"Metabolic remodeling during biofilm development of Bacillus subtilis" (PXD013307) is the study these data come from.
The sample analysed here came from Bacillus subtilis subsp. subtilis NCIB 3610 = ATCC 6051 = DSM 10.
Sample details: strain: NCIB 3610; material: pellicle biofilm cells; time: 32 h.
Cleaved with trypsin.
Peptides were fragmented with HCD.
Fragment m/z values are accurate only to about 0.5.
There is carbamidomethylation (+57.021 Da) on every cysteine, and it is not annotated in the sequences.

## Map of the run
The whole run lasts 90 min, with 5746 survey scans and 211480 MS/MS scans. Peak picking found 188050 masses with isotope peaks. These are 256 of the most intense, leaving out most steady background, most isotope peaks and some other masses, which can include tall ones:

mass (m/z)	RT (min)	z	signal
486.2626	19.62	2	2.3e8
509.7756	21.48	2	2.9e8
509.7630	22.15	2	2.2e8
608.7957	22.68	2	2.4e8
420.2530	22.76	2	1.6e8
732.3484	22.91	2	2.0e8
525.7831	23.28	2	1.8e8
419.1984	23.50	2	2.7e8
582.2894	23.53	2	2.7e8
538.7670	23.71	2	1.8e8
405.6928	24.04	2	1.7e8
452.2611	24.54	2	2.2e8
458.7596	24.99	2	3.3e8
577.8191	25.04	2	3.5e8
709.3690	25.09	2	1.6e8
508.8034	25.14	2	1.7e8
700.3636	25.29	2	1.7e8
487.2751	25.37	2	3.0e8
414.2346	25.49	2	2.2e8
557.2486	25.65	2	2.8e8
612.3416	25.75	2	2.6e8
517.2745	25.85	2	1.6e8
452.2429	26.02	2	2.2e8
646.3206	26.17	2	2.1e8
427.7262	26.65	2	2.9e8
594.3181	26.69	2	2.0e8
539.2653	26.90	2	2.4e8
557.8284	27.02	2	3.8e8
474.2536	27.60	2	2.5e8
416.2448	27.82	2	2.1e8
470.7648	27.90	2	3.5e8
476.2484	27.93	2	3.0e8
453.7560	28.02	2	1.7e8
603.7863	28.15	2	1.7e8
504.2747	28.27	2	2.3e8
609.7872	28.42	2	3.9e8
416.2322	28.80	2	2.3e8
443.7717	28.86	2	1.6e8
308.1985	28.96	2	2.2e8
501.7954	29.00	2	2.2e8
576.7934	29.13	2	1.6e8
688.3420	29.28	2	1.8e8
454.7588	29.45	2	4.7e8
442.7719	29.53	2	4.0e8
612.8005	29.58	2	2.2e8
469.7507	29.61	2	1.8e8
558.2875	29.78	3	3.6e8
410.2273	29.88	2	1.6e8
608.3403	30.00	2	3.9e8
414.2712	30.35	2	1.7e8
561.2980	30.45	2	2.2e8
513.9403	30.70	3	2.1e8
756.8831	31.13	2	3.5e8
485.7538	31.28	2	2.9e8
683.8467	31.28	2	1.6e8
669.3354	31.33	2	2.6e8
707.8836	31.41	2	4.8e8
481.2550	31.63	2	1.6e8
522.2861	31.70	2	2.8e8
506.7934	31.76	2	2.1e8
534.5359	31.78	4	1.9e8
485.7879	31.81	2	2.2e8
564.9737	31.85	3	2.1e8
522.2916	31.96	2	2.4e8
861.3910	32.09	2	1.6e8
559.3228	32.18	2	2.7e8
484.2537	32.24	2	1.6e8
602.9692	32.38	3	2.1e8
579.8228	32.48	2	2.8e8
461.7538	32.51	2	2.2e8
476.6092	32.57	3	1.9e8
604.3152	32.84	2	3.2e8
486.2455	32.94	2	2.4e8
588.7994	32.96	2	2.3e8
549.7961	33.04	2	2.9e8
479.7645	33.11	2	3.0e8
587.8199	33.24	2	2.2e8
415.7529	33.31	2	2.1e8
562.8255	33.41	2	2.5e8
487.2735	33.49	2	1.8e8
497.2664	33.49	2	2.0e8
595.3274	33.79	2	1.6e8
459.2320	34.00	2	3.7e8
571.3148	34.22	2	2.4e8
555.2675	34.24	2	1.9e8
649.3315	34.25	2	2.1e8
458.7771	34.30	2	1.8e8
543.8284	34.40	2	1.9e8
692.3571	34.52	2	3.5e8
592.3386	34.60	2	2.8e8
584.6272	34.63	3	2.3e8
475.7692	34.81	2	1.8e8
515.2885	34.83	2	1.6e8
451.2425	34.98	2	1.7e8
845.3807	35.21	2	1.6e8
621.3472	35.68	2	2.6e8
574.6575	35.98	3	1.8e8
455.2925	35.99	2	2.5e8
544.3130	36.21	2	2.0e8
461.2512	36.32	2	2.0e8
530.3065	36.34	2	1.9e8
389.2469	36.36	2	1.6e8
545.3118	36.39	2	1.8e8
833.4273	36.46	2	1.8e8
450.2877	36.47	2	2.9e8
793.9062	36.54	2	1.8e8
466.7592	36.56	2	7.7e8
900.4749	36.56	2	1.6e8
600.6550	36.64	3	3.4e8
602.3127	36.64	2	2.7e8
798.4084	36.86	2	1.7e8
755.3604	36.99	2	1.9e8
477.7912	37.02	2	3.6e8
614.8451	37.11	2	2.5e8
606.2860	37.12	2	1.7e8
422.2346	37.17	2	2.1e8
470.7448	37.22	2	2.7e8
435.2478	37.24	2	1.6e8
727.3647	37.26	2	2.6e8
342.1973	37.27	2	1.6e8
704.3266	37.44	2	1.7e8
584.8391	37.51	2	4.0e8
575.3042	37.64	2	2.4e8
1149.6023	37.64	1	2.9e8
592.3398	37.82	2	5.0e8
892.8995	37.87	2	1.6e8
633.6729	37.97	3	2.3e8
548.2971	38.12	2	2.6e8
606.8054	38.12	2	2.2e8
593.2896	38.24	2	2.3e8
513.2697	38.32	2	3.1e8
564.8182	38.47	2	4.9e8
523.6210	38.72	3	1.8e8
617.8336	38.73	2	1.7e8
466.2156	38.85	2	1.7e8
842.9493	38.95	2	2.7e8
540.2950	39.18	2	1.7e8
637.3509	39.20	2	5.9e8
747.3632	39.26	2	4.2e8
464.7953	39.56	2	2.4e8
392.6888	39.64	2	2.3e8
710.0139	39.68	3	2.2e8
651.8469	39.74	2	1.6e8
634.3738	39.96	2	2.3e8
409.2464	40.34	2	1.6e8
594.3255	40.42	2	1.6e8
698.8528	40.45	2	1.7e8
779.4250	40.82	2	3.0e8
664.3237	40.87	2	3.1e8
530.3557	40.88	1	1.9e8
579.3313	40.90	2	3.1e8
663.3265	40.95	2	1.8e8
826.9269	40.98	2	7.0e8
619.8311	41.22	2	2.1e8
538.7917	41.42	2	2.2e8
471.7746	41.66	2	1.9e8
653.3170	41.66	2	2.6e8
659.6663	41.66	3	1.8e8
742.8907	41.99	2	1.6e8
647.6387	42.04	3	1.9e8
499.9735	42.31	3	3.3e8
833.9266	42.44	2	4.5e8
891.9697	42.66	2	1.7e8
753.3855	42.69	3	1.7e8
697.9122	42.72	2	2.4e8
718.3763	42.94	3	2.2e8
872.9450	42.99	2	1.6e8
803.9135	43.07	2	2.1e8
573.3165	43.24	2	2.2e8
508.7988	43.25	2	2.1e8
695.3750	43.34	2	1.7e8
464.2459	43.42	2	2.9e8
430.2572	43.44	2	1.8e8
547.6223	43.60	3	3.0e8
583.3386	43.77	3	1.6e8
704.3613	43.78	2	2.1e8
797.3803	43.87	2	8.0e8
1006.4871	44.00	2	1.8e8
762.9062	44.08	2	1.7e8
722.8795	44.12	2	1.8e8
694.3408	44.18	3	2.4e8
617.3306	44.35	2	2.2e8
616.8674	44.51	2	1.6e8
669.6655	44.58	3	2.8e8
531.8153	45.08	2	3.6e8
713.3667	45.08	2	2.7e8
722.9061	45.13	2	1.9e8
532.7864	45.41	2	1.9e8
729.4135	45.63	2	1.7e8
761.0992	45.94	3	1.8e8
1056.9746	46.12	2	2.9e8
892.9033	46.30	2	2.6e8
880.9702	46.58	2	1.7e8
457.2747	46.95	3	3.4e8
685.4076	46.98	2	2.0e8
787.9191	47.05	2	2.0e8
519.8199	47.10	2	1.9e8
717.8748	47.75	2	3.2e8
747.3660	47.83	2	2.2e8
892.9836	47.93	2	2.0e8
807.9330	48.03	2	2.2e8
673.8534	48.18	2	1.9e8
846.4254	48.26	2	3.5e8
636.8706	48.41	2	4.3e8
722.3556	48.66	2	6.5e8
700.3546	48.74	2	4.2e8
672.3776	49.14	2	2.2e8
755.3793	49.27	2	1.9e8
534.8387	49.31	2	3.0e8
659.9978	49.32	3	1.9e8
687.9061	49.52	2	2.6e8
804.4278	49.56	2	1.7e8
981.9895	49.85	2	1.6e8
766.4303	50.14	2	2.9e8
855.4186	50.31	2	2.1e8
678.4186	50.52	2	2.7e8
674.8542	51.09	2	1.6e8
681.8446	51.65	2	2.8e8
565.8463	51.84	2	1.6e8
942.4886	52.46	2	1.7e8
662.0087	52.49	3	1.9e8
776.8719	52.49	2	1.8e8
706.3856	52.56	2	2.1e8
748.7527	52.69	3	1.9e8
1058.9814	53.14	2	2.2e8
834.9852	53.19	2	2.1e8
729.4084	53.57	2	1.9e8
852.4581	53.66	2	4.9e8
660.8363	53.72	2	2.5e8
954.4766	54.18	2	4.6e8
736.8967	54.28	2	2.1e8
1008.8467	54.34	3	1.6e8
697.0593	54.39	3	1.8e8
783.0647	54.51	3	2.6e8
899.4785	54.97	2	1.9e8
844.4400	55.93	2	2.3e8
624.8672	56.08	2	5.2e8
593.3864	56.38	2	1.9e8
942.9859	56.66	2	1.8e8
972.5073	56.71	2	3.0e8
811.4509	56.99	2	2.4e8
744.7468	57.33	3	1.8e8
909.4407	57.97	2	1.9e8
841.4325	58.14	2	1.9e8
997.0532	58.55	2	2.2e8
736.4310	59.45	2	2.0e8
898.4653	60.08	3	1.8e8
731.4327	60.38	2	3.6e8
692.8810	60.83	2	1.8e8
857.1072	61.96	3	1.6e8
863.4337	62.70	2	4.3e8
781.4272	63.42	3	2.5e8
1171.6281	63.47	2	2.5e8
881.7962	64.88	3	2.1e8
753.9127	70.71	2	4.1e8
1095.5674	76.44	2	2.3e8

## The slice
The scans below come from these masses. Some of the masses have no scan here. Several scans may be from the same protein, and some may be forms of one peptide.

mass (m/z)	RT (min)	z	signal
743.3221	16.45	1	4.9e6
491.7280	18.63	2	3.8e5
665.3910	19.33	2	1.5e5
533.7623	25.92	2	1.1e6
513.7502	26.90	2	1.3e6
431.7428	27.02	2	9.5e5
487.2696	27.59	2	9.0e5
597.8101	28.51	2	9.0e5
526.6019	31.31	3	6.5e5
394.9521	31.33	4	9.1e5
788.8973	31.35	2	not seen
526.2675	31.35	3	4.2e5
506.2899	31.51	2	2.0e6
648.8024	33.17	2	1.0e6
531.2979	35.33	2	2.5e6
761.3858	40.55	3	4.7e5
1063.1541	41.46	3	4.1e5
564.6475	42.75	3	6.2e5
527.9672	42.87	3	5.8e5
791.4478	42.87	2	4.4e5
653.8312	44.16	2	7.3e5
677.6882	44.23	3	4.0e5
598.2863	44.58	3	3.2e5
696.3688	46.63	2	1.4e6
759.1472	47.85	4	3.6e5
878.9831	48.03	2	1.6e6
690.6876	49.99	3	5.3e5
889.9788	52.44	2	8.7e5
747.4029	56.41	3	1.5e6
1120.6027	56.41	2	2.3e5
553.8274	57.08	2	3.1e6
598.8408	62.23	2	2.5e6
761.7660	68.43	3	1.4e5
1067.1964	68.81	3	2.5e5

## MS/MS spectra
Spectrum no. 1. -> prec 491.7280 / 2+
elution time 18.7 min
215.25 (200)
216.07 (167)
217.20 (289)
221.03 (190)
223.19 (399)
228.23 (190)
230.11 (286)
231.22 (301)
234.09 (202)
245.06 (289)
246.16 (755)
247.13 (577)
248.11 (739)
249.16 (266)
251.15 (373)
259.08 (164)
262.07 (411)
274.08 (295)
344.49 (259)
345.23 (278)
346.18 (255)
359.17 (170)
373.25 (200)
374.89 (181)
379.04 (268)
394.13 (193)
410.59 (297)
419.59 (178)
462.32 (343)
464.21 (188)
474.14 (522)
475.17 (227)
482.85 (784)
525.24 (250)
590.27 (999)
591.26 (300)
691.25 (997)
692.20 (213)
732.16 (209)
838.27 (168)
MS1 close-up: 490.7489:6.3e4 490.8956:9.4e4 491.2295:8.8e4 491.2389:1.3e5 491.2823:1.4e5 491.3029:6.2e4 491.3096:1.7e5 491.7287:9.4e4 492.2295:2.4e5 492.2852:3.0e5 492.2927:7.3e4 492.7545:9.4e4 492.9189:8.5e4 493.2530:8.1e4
Matched peaks:
y2 +DK	262.07
y4 +AE	462.32
y6 +GA	590.27
y7 +T	691.25
y8 +F	838.27
y8++	419.59
y2-NH3	245.06
b3-H2O	274.08
precursor-H2O++	482.85
y6 isotope	591.26
y7 isotope	692.20
Best hit: GSFTGAAEDK
Match confidence: 0.99
Other candidates: n/a

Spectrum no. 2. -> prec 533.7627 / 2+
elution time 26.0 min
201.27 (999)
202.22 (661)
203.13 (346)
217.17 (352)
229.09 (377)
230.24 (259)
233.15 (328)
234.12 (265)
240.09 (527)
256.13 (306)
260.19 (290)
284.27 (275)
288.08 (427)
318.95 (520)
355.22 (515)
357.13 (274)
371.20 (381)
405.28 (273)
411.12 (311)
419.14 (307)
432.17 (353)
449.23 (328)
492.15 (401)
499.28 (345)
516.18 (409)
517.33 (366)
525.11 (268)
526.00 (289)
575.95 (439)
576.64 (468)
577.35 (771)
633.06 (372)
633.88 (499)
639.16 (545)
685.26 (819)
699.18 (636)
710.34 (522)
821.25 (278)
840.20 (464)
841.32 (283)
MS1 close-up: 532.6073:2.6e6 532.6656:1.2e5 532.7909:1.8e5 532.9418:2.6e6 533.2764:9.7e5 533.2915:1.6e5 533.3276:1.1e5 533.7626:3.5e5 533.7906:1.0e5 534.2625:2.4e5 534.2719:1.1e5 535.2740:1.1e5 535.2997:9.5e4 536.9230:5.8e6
Matched peaks:
y4	405.28
y5 +S	492.15
y6 +F	639.16
y7 +A	710.34
b2 +DL	229.09
b3 +Q	357.13
y8-NH3	821.25
a2	201.27
Best hit: DLQAFSGNSK
Match confidence: 0.99
Other candidates: n/a

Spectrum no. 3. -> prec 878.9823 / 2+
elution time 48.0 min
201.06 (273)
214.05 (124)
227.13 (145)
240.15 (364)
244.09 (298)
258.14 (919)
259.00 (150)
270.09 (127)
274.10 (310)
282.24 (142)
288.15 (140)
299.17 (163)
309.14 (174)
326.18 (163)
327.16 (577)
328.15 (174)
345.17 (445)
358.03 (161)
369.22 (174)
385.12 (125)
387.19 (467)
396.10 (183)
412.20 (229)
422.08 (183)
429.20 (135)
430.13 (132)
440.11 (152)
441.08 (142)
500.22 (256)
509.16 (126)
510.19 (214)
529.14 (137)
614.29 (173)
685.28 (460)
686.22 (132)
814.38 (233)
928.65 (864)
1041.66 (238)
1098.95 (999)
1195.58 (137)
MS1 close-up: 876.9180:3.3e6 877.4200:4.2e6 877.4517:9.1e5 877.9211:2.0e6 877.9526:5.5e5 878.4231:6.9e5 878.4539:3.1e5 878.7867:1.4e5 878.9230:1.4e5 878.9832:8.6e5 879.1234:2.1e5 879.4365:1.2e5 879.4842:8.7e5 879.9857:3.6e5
Matched peaks:
y2 +VR	274.10
y3 +I	387.19
y4 +I	500.22
y5 +N	614.29
y6 +A	685.28
y7 +E	814.38
y8 +N	928.65
y9 +L	1041.66
y10 +G	1098.95
b3 +GSI	258.14
b4 +S	345.17
y3-H2O	369.22
y11-NH3	1195.58
b3-H2O	240.15
b4-H2O	327.16
b5-H2O	440.11
y6 isotope	686.22
Best hit: GSISLSNGLNEANIIVR
Match confidence: 0.99
Other candidates: n/a

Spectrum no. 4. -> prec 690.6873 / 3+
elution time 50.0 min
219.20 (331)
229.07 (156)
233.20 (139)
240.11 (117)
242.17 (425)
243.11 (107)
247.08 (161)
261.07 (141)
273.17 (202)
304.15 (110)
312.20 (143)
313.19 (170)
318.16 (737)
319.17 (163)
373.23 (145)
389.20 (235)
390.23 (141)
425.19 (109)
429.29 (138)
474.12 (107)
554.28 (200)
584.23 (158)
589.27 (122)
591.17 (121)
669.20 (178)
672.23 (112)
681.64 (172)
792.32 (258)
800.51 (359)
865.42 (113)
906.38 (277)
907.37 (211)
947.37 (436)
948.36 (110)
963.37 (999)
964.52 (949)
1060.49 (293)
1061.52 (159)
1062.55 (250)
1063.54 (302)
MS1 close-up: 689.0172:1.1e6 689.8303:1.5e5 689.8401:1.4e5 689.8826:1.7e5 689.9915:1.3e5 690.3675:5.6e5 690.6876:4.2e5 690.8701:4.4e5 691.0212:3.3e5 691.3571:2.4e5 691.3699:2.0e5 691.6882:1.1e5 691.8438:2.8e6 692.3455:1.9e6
Matched peaks:
y2 +HR	312.20
y3 +I	425.19
y4 +E	554.28
y6 +MD	800.51
y7 +F	947.37
y8 +L	1060.49
y15++	865.42
b3 +AGL	242.17
a4	313.19
y5 or b7	669.20
y8 isotope	1061.52
Best hit: AGLVEQANGGILFMDEIHR
Match confidence: 0.99
Other candidates: n/a

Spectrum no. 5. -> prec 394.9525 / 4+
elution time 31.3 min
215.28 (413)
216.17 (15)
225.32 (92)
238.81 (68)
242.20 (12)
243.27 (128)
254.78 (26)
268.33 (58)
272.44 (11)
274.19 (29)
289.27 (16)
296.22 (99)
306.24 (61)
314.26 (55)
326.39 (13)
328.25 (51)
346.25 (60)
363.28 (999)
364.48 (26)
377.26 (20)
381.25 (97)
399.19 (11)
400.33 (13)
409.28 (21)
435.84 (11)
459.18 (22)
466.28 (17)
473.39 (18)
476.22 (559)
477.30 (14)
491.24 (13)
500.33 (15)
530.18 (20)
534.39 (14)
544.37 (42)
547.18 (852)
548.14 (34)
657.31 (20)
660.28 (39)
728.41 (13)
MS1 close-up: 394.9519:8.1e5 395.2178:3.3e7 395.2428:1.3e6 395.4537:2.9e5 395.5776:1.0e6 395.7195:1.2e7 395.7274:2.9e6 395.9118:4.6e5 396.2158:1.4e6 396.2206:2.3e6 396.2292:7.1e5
Matched peaks:
y2-NH3	243.27
b3-H2O	381.25
Best hit: HNFHDSTLDHLLK
Match confidence: 0.90
Other candidates: n/a

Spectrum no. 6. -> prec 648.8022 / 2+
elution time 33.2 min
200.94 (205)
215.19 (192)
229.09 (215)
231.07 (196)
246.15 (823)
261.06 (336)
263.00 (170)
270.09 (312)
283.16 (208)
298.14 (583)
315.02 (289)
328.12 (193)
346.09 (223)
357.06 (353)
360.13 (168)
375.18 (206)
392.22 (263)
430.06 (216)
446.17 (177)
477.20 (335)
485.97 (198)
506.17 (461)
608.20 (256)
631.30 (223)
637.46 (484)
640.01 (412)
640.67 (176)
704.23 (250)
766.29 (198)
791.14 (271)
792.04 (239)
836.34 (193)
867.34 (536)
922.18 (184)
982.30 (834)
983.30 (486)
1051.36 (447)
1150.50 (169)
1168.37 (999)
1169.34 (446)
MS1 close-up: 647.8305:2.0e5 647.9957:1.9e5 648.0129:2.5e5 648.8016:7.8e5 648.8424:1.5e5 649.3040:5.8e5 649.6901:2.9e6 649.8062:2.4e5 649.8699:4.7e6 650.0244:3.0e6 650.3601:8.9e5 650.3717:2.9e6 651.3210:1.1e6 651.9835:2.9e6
Matched peaks:
y2 +VK	246.15
y3 +E	375.18
y4 +M	506.17
y6 +EM	766.29
y7 +T	867.34
y8 +D	982.30
y9 +W	1168.37
b2 +KW	315.02
b3 +D	430.06
b6 +TEM	791.14
b7 +M	922.18
b8 +E	1051.36
b9 +V	1150.50
y2-NH3	229.09
b2-NH3	298.14
precursor-H2O++	640.01
precursor-NH3++	640.67
y8 isotope	983.30
y9 isotope	1169.34
Best hit: KWDTEMMEVK
Match confidence: 0.99
Other candidates: n/a

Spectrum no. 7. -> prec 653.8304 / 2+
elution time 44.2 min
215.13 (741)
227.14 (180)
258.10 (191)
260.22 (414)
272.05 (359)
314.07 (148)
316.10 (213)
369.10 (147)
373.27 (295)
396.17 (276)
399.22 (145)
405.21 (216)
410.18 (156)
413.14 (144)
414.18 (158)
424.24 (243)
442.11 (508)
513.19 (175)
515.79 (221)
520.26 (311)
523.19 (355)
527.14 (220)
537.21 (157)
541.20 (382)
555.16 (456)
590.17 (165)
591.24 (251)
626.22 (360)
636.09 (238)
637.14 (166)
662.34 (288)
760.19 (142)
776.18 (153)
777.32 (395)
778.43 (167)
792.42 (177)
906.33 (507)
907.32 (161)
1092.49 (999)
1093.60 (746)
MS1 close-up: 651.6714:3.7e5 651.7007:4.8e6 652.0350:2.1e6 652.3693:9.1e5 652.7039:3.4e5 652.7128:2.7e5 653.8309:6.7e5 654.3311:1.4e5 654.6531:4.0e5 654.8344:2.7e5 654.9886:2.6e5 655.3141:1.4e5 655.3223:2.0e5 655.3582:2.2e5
Matched peaks:
y2 +LK	260.22
y3 +I	373.27
y4 +F	520.26
y5 +A	591.24
y6 +A	662.34
y7 +D	777.32
y8 +E	906.33
y10 +GE	1092.49
b2 +DV	215.13
b3 +G	272.05
y7 isotope	778.43
y8 isotope	907.32
y10 isotope	1093.60
Best hit: DVGEEDAAFILK
Match confidence: 0.99
Other candidates: n/a

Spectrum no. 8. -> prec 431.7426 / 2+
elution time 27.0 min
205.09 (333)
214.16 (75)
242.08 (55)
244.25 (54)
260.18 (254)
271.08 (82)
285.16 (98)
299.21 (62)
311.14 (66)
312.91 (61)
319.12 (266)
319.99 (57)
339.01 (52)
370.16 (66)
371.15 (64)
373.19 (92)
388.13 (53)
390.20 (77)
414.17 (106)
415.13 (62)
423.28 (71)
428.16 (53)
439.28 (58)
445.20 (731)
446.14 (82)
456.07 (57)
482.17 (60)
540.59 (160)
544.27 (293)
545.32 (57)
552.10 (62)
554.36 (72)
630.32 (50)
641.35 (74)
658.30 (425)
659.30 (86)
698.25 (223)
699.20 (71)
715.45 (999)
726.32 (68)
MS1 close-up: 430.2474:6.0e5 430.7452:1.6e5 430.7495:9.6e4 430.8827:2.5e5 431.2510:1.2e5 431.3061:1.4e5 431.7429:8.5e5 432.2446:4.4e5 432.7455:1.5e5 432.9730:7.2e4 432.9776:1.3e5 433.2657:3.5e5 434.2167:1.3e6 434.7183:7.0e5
Matched peaks:
y2 +LK	260.18
y3 +Q	388.13
y4 +G	445.20
y5 +V	544.27
y6 +N	658.30
y7 +G	715.45
b2 +FG	205.09
b3 +N	319.12
y2-H2O	242.08
y3-H2O	370.16
y4-NH3	428.16
y6-NH3	641.35
a4	390.20
b7-H2O or y7-NH3	698.25
y4 isotope	446.14
y5 isotope	545.32
y6 isotope	659.30
Best hit: FGNVGQLK
Match confidence: 0.99
Other candidates: n/a

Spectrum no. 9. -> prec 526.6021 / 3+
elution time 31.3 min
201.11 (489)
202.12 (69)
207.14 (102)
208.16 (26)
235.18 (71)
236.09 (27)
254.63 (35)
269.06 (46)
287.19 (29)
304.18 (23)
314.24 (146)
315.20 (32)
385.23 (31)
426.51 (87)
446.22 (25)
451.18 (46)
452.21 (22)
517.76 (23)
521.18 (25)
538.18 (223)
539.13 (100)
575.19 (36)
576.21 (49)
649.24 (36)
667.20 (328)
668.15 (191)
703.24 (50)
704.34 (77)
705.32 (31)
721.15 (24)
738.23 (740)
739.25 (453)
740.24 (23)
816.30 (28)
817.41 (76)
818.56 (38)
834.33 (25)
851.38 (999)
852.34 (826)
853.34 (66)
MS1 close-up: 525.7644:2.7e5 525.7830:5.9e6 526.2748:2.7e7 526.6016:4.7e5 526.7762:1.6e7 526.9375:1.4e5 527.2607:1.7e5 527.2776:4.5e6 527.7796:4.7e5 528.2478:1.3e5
Matched peaks: -
Best hit: unidentified

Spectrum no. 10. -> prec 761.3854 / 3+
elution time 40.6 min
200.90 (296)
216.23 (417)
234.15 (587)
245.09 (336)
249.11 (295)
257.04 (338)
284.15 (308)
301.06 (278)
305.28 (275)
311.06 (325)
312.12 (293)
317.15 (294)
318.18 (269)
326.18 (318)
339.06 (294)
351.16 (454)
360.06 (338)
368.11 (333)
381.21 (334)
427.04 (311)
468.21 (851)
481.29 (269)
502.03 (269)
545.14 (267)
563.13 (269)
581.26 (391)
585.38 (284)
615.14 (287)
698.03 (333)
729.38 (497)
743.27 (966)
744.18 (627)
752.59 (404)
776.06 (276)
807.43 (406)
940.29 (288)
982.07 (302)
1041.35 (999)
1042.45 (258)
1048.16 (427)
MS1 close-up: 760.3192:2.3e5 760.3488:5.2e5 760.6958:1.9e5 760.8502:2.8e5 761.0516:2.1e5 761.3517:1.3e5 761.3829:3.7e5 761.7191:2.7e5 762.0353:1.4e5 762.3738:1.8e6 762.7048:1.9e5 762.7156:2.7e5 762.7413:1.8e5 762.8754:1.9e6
Matched peaks: -
Best hit: no peptide assigned

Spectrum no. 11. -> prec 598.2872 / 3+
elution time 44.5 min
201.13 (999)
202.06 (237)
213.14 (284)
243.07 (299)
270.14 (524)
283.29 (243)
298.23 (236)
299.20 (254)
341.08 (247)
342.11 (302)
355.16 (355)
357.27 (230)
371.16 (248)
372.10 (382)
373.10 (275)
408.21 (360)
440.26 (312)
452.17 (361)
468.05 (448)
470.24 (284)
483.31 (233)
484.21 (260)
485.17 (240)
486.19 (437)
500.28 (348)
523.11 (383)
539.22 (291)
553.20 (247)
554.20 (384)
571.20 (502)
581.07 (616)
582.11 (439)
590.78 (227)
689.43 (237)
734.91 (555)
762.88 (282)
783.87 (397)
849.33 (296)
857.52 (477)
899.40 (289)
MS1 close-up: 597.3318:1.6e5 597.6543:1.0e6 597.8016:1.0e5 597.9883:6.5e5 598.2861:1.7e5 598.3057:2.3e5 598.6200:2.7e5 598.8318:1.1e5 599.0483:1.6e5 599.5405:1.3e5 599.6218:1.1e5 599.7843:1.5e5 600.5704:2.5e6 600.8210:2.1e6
Matched peaks:
y4	408.21
y5 +M	539.22
y5++	270.14
y9+++	371.16
b8++	470.24
a2	201.13
a3	298.23
Best hit: DLPDEIKQEWMSSSK
Match confidence: 0.60
Other candidates: n/a

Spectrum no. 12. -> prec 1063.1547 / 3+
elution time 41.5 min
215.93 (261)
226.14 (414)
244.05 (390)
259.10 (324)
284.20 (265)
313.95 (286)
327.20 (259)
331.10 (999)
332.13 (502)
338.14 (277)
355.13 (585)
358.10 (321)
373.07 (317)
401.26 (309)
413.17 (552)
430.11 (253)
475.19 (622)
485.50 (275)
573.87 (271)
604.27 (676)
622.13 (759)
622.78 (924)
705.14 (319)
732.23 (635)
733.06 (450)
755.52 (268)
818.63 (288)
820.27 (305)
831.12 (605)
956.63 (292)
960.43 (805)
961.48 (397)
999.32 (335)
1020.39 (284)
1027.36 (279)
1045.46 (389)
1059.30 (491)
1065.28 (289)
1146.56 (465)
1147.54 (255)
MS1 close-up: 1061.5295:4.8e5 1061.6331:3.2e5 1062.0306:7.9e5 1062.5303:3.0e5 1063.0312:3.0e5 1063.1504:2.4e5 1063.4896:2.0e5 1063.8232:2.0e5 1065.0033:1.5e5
Matched peaks:
y2 +YR	338.14
y3 +H	475.19
y4 +E	604.27
y5 +Q	732.23
y7 +EV	960.43
y9 +SV	1146.56
y9++	573.87
b2 +EN	244.05
b3 +E	373.07
b7++	430.11
y16-H2O++	956.63
b3-H2O	355.13
a2	215.93
y7 isotope	961.48
y9 isotope	1147.54
Best hit: ENELDEERLEAEEELDPSVEVQEHYR selected as M+1
Match confidence: 0.90
Other candidates: n/a

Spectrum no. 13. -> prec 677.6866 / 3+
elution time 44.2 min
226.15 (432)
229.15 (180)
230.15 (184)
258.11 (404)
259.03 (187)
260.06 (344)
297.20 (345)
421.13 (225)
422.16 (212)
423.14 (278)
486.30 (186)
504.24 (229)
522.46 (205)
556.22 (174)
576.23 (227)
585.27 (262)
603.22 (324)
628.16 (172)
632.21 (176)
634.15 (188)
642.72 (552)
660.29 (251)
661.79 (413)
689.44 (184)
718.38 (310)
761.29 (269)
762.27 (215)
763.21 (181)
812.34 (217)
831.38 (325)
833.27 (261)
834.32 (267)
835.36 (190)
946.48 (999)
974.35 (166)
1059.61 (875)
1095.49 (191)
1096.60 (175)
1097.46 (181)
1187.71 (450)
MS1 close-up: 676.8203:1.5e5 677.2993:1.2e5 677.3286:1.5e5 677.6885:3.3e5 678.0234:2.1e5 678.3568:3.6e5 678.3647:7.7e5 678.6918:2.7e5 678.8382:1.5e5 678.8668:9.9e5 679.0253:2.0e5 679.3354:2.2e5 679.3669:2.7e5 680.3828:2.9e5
Matched peaks:
y5++	260.06
y6 +L	632.21
y7 +E	761.29
y9++ +PL	486.30
b7++	423.14
b8 +T	946.48
y3-NH3	258.11
b2-NH3	226.15
Best hit: QNHQHISTNPLELMIGAK
Match confidence: 0.85
Other candidates: n/a

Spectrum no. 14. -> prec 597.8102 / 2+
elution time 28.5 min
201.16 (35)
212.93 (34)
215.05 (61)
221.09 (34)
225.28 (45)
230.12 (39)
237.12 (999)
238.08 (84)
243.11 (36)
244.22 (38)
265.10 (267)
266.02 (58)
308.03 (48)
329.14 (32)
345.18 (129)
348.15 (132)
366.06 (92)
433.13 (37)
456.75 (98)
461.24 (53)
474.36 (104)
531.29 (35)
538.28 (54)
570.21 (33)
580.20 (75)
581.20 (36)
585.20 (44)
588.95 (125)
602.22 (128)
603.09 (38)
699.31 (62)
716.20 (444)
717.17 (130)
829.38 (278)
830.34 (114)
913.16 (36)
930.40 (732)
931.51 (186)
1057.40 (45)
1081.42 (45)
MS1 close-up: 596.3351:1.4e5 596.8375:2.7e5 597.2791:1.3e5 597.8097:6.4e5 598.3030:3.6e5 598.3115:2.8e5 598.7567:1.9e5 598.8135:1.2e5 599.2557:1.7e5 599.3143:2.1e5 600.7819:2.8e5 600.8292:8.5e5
Matched peaks:
y3 +GIR	345.18
y4 +E	474.36
y5 +Q	602.22
y6 +N	716.20
y7 +L	829.38
y8 +T	930.40
b2 +TY	265.10
b3 +T	366.06
y5-NH3	585.20
y6-NH3	699.31
y8-H2O++	456.75
y9-H2O++	538.28
b3-H2O	348.15
b4-H2O	461.24
a2	237.12
precursor-H2O++	588.95
y5 isotope	603.09
y6 isotope	717.17
y7 isotope	830.34
y8 isotope	931.51
Best hit: TYTLNQEGIR
Match confidence: 0.99
Other candidates: n/a

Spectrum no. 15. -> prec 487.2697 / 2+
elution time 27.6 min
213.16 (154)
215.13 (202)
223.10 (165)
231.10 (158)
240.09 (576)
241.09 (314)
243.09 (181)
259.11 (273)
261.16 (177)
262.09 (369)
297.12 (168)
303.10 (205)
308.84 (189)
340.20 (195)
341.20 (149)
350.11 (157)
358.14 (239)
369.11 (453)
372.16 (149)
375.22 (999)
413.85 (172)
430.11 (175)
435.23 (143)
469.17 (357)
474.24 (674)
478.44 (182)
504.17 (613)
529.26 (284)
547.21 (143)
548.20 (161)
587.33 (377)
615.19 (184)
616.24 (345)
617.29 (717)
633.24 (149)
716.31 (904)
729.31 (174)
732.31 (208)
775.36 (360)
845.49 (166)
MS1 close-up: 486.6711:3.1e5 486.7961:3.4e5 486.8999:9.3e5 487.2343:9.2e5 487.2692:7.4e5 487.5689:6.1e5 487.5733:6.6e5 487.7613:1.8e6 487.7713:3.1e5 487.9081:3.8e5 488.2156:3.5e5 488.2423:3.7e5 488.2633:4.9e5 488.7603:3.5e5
Matched peaks:
y2 +SR	262.09
y3 +I	375.22
y4 +V	474.24
y5 +L	587.33
y6 +E	716.31
y3-NH3	358.14
b2-H2O	240.09
b3-H2O	369.11
precursor-H2O++	478.44
Best hit: EQELVISR
Match confidence: 0.95
Other candidates: n/a

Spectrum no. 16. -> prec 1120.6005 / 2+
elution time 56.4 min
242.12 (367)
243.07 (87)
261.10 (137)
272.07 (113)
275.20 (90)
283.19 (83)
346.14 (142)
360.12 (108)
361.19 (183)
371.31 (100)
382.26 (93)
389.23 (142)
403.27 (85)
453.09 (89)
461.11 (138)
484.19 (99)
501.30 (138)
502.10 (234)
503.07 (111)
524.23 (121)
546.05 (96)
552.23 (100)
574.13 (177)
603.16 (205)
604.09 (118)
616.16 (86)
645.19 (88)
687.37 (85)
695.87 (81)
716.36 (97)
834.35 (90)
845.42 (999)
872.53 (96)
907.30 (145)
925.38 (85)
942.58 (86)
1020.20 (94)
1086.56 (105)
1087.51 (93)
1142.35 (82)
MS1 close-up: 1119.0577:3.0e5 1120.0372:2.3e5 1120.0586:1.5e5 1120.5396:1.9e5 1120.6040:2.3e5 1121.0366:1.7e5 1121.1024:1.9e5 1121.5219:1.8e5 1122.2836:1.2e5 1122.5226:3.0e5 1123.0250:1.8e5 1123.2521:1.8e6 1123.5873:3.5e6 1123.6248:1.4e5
Matched peaks:
y7	603.16
y8 +L	716.36
y10 +LL	942.58
y17++	845.42
b3 +AAV	242.12
b4 +F	389.23
b5 +Y	552.23
a4	361.19
a5	524.23
Best hit: AAVFYPPNGLHMLLLGPTGSGK
Match confidence: 0.90
Other candidates: n/a

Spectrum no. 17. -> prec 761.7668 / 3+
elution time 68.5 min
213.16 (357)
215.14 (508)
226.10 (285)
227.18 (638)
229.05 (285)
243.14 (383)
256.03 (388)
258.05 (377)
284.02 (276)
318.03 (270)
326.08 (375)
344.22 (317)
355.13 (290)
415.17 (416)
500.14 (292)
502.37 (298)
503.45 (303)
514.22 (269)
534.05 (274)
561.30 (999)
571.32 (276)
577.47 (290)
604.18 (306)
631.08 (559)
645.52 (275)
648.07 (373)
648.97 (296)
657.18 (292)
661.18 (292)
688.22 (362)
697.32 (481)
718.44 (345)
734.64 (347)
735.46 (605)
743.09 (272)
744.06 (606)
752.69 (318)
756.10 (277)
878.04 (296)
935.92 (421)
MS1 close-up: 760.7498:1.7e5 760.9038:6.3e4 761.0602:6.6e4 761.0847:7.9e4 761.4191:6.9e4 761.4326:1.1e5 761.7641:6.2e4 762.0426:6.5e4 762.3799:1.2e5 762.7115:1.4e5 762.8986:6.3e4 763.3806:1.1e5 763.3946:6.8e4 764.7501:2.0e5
Matched peaks: -
Best hit: no confident match

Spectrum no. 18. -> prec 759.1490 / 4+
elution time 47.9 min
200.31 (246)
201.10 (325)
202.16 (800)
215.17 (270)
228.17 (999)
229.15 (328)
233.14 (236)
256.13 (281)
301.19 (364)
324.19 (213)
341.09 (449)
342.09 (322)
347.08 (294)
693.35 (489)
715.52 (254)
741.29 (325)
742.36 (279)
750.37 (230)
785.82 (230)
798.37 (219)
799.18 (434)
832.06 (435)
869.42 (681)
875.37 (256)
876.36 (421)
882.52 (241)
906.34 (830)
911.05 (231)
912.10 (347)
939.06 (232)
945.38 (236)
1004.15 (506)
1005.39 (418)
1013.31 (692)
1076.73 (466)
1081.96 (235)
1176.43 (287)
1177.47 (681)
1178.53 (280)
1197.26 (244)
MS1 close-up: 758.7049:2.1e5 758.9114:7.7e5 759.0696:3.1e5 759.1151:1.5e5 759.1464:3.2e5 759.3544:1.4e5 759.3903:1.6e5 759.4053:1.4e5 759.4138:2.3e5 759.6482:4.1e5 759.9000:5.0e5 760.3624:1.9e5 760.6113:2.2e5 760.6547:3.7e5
Matched peaks:
y13++	785.82
y15++ +LH	911.05
y17++ +GF	1013.31
y18++ +H	1081.96
y20++ +CA	1197.26
y20+++	798.37
y22+++ +LV	869.42
y23+++ +Q	912.10
b2 +SN	202.16
b3 +V	301.19
b4++ +Q	215.17
y2-H2O	256.13
Best hit: SNVQLVCAHGFLHNLDRNEVIELTVR
Match confidence: 0.90
Other candidates: n/a

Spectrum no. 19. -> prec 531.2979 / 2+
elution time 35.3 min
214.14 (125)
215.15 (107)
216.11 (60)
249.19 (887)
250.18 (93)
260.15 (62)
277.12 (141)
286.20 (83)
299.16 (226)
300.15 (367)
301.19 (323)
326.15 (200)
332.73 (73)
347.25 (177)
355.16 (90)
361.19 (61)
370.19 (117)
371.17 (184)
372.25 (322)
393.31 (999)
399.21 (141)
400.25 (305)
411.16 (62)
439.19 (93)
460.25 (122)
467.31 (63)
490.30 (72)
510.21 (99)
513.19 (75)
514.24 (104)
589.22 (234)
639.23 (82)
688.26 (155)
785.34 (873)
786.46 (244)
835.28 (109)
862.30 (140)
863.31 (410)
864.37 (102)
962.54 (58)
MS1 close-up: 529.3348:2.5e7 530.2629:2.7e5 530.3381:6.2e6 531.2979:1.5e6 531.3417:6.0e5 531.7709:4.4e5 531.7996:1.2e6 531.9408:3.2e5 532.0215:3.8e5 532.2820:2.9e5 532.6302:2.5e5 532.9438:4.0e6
Matched peaks:
y3 +AEK	347.25
y4 +I	460.25
y5 +E	589.22
y6 +V	688.26
y7 +P	785.34
y7++	393.31
b2 +YI	277.12
b2-NH3	260.15
a2	249.19
Best hit: YIPVEIAEK
Match confidence: 0.99
Other candidates: n/a

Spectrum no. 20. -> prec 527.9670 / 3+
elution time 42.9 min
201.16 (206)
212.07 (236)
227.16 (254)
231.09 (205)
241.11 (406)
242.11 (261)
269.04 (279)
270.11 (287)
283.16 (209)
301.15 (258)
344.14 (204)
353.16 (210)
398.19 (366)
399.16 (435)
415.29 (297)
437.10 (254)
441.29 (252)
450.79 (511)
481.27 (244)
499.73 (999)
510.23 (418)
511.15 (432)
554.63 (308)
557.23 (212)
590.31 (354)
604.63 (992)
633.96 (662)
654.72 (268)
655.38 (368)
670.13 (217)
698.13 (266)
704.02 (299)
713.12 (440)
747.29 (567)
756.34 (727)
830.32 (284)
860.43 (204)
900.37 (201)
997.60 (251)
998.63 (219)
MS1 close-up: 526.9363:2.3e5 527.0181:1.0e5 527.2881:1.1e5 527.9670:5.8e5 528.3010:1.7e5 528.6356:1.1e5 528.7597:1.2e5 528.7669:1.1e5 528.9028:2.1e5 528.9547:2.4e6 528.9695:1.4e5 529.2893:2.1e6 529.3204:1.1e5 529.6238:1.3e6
Matched peaks:
y7	747.29
y8 +I	860.43
y9 +H	997.60
y9++	499.73
y11++ +PI	604.63
y12++ +T	655.38
y12+++	437.10
y14++ +SD	756.34
a6	557.23
Best hit: ASDTPIHILTVSSIK
Match confidence: 0.99
Other candidates: n/a

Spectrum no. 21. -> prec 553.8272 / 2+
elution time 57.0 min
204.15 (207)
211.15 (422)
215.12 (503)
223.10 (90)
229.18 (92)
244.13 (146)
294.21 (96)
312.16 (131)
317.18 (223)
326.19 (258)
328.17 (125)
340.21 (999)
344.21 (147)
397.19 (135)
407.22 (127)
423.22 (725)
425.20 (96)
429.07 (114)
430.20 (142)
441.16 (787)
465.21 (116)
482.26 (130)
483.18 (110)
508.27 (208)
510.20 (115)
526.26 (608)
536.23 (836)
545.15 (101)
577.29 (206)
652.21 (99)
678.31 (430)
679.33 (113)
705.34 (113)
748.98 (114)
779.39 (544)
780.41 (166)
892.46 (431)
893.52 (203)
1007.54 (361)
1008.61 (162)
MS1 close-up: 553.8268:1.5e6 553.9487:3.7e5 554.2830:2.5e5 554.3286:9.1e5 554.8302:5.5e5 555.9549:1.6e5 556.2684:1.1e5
Matched peaks:
y2 +GK	204.15
y3 +L	317.18
y4 +L	430.20
y5 +F	577.29
y6 +T	678.31
y6++	340.21
y7 +T	779.39
y8 +L	892.46
y9 +D	1007.54
b2 +VD	215.12
b3 +L	328.17
b4 +T	429.07
y6 isotope	679.33
y7 isotope	780.41
y8 isotope	893.52
y9 isotope	1008.61
Best hit: VDLTTFLLGK
Match confidence: 0.99
Other candidates: n/a

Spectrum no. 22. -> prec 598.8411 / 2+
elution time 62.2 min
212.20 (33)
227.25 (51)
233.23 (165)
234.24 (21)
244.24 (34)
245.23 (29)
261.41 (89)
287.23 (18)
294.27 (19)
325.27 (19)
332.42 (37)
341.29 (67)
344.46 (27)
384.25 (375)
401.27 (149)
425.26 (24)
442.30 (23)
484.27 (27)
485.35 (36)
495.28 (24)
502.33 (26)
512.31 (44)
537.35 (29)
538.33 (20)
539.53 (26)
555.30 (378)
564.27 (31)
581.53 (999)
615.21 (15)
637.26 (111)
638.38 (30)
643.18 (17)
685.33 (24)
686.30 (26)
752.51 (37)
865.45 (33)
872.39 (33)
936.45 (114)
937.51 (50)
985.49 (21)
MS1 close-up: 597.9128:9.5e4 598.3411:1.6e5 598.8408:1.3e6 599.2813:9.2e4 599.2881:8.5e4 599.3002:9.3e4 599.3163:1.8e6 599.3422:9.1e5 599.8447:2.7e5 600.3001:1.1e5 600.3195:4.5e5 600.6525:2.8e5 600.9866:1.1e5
Matched peaks:
y2 +FK	294.27
y5 +PFV	637.26
y6 +D	752.51
y7 +L	865.45
y8 +A	936.45
b2 +FL	261.41
b3 +A	332.42
a2	233.23
y5 isotope	638.38
y8 isotope	937.51
Best hit: FLALDPFVFK
Match confidence: 0.90
Other candidates: n/a

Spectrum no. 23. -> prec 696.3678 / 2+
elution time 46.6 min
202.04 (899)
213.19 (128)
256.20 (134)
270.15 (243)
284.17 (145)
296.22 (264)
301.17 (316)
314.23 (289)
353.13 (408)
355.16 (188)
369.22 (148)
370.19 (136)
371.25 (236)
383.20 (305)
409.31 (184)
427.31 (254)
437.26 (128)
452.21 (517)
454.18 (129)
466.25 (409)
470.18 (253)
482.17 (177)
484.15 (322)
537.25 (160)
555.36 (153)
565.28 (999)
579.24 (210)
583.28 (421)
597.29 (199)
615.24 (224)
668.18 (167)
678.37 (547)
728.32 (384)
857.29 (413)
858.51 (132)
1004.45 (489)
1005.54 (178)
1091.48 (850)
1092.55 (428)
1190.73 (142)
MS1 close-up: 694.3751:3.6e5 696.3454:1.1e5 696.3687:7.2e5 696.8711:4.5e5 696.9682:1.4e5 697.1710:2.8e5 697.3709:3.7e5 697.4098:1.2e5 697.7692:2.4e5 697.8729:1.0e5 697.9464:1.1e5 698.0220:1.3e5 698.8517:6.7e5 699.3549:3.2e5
Matched peaks:
y5	615.24
y6 +L	728.32
y7 +E	857.29
y8 +F	1004.45
y9 +S	1091.48
y10 +V	1190.73
b2 +SN	202.04
b3 +V	301.17
y3-H2O	369.22
y4-NH3	484.15
y5-H2O	597.29
y9-H2O++	537.25
b3-NH3	284.17
y8 isotope	1005.54
y9 isotope	1092.55
Best hit: SNVSFELNNLVR
Match confidence: 0.99
Other candidates: n/a

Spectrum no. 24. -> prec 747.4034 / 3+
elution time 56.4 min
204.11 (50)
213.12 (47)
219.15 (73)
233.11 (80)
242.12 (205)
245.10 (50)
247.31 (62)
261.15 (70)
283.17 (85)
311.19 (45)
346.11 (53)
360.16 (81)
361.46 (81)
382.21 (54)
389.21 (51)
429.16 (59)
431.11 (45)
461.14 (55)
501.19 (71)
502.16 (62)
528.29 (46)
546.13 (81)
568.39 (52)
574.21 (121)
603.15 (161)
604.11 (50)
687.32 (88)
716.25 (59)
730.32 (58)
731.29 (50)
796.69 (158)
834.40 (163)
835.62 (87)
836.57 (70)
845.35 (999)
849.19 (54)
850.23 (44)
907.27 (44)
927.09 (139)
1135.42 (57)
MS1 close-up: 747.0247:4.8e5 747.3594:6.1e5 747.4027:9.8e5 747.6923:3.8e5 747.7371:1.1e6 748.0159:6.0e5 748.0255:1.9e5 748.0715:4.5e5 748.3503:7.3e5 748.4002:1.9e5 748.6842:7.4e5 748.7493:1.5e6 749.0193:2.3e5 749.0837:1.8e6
Same neutral mass as scan 16, in a different charge state and at about the same time. Recurring here: scan 16's b3, b4, y7, y8 and y17++.
Matched peaks:
y2 +GK	204.11
y6	546.13
y7 +G	603.15
y8 +L	716.25
y16++	796.69
y17++ +P	845.35
b3 +AAV	242.12
b4 +F	389.21
y5-H2O	431.11
y7 isotope	604.11
Best hit: AAVFYPPNGLHMLLLGPTGSGK
Match confidence: 0.90
Other candidates: n/a

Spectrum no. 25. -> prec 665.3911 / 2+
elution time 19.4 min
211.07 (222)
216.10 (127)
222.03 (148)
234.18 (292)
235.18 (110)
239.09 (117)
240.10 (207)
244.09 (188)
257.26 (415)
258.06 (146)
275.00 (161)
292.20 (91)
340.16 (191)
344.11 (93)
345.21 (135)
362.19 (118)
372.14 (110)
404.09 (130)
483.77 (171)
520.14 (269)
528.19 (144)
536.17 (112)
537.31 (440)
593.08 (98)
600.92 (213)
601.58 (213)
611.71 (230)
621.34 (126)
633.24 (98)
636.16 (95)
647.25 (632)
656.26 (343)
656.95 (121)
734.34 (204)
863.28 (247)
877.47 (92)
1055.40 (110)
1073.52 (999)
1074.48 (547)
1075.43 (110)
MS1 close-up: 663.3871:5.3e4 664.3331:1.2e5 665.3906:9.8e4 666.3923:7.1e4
Matched peaks:
y2 +SK	234.18
y3 +Q	362.19
y5 +SA	520.14
y6 +L	633.24
y7 +T	734.34
y8 +E	863.28
y10 +PL	1073.52
y10++	537.31
y11++ +K	601.58
b2 +KK	257.26
y2-H2O	216.10
y3-H2O	344.11
y3-NH3	345.21
b2-H2O	239.09
b2-NH3	240.10
precursor-H2O++	656.26
y10 isotope	1074.48
Best hit: KKPLETLSAQSK
Match confidence: 0.99
Other candidates: n/a

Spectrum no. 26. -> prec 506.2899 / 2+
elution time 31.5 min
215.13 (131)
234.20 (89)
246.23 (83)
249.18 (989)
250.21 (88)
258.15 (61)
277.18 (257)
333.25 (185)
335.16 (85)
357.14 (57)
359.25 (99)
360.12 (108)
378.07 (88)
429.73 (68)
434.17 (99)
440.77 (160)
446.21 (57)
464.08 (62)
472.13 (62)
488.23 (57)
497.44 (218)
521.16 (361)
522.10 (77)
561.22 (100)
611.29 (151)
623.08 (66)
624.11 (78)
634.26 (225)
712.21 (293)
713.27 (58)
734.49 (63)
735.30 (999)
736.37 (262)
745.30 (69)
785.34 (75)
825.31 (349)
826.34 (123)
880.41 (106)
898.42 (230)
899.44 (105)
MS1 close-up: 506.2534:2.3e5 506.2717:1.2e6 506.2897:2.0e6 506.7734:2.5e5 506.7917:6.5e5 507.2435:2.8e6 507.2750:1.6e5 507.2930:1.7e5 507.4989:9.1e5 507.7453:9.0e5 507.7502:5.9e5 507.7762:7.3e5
Matched peaks:
y2 +VK	246.23
y3 +S	333.25
y4 +T	434.17
y5 +S	521.16
y6 +I	634.26
y7 +T	735.30
y8 +Y	898.42
b2 +LY	277.18
b3 +T	378.07
y7-H2O++	359.25
y8-H2O	880.41
y8-H2O++	440.77
b3-H2O	360.12
a2	249.18
precursor-H2O++	497.44
y5 isotope	522.10
y7 isotope	736.37
y8 isotope	899.44
Best hit: LYTISTSVK
Match confidence: 0.99
Other candidates: n/a

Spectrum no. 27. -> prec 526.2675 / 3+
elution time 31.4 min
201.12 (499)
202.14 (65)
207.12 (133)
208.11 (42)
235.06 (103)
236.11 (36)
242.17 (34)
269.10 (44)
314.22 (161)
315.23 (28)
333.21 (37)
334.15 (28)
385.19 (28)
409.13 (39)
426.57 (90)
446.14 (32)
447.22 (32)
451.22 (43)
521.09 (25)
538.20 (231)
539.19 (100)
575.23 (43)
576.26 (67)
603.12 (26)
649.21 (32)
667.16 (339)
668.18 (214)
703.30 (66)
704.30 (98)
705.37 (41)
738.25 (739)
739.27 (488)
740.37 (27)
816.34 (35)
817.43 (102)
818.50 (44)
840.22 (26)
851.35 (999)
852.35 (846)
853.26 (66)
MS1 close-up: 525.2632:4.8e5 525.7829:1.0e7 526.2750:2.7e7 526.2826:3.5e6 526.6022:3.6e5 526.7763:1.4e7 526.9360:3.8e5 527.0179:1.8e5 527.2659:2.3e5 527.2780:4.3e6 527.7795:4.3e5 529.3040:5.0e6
Matched peaks:
b6	738.25
y2-H2O	242.17
b2-NH3	235.06
Best hit: HNFHDSTLDHLLK
Match confidence: 0.50
Other candidates: n/a

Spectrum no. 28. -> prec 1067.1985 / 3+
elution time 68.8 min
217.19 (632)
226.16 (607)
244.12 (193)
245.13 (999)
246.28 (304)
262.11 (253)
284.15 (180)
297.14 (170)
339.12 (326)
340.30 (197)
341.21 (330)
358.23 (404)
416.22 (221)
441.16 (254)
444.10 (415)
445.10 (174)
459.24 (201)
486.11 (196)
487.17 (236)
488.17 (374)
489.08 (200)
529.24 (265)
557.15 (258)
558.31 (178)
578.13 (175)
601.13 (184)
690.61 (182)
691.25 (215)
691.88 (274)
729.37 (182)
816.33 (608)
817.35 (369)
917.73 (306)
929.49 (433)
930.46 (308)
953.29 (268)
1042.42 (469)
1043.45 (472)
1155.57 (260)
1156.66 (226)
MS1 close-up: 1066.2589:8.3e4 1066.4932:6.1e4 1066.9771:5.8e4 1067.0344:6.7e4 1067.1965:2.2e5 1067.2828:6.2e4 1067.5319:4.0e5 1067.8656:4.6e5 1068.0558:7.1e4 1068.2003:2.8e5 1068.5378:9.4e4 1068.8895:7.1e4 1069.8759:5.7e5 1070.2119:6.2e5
Matched peaks:
y2 +HK	284.15
y3 +G	341.21
y4 +F	488.17
y5 +L	601.13
y6 +Q	729.37
y7 +S	816.33
y8 +L	929.49
y9 +L	1042.42
y10 +L	1155.57
y27+++	1043.45
b4	297.14
b5 +F	444.10
b6 +I	557.15
a5	416.22
a6	529.24
y7 isotope	817.35
y8 isotope	930.46
y10 isotope	1156.66
Best hit: AGAPFITFNCADYYNNPQLLLSQLFGHK
Match confidence: 0.90
Other candidates: n/a

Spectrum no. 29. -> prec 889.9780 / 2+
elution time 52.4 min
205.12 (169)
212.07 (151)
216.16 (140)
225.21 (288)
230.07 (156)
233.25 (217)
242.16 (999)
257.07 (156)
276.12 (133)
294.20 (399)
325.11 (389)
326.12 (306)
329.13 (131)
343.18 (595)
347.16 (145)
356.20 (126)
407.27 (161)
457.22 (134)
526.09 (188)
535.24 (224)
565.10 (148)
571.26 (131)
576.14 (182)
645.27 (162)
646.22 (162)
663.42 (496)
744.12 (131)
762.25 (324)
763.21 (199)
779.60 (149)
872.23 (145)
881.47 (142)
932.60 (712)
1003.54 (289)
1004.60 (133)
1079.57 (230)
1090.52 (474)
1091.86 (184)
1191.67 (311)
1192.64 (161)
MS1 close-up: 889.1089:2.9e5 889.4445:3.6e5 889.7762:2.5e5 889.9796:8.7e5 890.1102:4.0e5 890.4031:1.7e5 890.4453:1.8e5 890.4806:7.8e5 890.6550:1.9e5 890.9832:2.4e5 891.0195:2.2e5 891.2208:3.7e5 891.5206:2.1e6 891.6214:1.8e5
Matched peaks:
y2 +FK	294.20
y3 +I	407.27
y4 +Q	535.24
y5 +Q	663.42
y6 +V	762.25
y8 +GL	932.60
y9 +A	1003.54
y10 +S	1090.52
y11 +T	1191.67
b2 +IQ	242.16
b3 +T	343.18
y2-H2O	276.12
y5-H2O	645.27
b2-NH3	225.21
b3-H2O	325.11
b4-NH3	457.22
b5-NH3	571.26
y6 isotope	763.21
y9 isotope	1004.60
y11 isotope	1192.64
Best hit: IQTMNTSAGLVQQIFK
Match confidence: 0.99
Other candidates: n/a

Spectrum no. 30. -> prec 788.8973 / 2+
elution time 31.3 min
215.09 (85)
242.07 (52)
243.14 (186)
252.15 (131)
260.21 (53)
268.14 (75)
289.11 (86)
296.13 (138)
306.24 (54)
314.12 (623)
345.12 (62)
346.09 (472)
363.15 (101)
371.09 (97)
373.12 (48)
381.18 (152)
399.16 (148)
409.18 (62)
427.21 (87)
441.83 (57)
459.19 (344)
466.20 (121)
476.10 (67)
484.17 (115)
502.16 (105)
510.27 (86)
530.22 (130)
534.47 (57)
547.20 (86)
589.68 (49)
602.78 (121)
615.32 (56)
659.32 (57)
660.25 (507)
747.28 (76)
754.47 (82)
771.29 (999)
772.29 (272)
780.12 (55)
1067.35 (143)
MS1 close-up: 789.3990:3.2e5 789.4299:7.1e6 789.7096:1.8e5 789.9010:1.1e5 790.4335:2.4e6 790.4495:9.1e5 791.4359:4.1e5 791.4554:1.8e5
Matched peaks:
y2 +LK	260.21
y3 +L	373.12
y4 +H	510.27
y10++	589.68
b2 +HN	252.15
b3 +F	399.16
b9	1067.35
b10++ +H	602.78
b11++ +L	659.32
y2-H2O	242.07
y2-NH3	243.14
b3-H2O	381.18
a3	371.09
Best hit: HNFHDSTLDHLLK
Match confidence: 0.90
Other candidates: n/a

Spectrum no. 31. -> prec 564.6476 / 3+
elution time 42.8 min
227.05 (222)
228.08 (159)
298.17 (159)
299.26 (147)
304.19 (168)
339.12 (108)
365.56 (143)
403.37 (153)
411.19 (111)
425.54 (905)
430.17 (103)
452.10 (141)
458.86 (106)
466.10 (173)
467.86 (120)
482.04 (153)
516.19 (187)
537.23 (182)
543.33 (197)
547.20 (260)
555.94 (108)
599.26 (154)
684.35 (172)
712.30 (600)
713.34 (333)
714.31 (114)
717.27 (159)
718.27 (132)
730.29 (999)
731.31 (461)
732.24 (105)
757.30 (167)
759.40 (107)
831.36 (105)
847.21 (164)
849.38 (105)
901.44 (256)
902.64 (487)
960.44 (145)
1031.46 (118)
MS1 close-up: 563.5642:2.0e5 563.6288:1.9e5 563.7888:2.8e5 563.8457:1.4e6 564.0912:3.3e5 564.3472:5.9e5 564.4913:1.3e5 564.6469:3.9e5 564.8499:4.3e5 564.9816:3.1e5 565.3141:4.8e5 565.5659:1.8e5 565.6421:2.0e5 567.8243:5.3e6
Matched peaks:
y2 +ER	304.19
y6	730.29
y9++ +IHI	547.20
b5	599.26
b7 +IH	849.38
b7++	425.54
b7-H2O	831.36
a3	339.12
a6	684.35
y6++ or y9+++	365.56
b6 or y12++	712.30
b13++ or y13-H2O++	759.40
y6 isotope	731.31
Best hit: RIPMTIHIPSLEER
Match confidence: 0.90
Other candidates: n/a

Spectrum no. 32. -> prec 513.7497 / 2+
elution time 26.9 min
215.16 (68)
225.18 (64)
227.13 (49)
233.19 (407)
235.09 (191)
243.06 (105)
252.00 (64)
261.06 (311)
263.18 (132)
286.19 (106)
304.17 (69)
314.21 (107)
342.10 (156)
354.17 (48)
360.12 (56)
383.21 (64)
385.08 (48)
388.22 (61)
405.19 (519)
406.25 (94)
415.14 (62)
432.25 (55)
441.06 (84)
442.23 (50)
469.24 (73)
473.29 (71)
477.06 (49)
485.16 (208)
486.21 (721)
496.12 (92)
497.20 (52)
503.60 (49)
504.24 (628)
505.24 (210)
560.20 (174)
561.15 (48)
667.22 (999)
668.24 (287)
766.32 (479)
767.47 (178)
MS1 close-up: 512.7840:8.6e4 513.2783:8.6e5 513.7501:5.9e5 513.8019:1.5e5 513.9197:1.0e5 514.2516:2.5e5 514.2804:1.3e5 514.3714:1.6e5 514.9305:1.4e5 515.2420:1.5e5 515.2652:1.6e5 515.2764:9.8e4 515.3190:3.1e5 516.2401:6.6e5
Matched peaks:
y2 +ER	304.17
y3 +T	405.19
y4 +V	504.24
y5 +Y	667.22
y6 +V	766.32
b2 +EM	261.06
b3 +V	360.12
y2-H2O	286.19
y3-NH3	388.22
b2-H2O	243.06
b3-H2O	342.10
a2	233.19
y3 isotope	406.25
y4 isotope	505.24
y5 isotope	668.24
y6 isotope	767.47
Best hit: EMVYVTER
Match confidence: 0.99
Other candidates: n/a

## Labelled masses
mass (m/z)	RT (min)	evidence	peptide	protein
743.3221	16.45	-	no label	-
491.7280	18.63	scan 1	GSFTGAAEDK	levR
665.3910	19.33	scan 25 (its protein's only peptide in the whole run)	KKPLETLSAQSK	mtrA (rests on one peptide)
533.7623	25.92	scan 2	DLQAFSGNSK	levR
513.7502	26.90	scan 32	EMVYVTER	levR
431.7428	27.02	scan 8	FGNVGQLK	levR
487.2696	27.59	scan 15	EQELVISR	ydbT
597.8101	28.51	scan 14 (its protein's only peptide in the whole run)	TYTLNQEGIR	ycxB (rests on one peptide)
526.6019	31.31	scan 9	no label	-
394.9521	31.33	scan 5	HNFHDSTLDHLLK	levR
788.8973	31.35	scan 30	HNFHDSTLDHLLK	levR
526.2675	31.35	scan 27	HNFHDSTLDHLLK (only a guess)	levR, if the peptide is right
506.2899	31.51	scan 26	LYTISTSVK	ydbT
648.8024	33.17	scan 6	KWDTEMMEVK	levR
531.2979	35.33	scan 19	YIPVEIAEK	levR
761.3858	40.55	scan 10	no label	-
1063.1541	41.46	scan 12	ENELDEERLEAEEELDPSVEVQEHYR selected as M+1	ydbT
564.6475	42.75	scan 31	RIPMTIHIPSLEER	levR
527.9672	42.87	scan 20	ASDTPIHILTVSSIK	levR
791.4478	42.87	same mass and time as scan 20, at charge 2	ASDTPIHILTVSSIK	levR
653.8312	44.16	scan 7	DVGEEDAAFILK	ydbT
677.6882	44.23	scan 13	QNHQHISTNPLELMIGAK	levR
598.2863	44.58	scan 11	DLPDEIKQEWMSSSK (uncertain)	levR, if the peptide is right
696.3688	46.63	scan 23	SNVSFELNNLVR	levR
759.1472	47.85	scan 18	SNVQLVCAHGFLHNLDRNEVIELTVR	levR
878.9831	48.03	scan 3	GSISLSNGLNEANIIVR	levR
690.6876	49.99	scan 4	AGLVEQANGGILFMDEIHR	levR
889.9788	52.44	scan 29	IQTMNTSAGLVQQIFK	ydbT
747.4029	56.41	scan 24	AAVFYPPNGLHMLLLGPTGSGK	levR
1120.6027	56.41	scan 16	AAVFYPPNGLHMLLLGPTGSGK	levR
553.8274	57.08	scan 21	VDLTTFLLGK	levR
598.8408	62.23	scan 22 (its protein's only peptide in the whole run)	FLALDPFVFK	catD (rests on one peptide)
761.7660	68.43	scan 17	no label	-
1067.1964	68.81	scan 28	AGAPFITFNCADYYNNPQLLLSQLFGHK	levR

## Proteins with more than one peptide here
- Scans 1, 2, 3, 4, 5, 6, 8, 13, 16, 18, 19, 20, 21, 23, 24, 28, 30, 31 and 32: 17 peptides of Transcriptional regulatory protein LevR (levR, P23914). These scans cover residues 13-25, 43-54, 68-76, 81-118, 130-151, 170-197, 199-227, 280-293, 299-308, 333-366, 736-750, 801-817 and 894-901 of its 935 residues. Scans 11 and 27 may belong here too.
- Scans 7, 12, 15, 26 and 29: 5 peptides of UPF0699 transmembrane protein YdbT (ydbT, P96616). These scans cover residues 98-113, 156-181, 267-274, 453-461 and 473-484 of its 493 residues.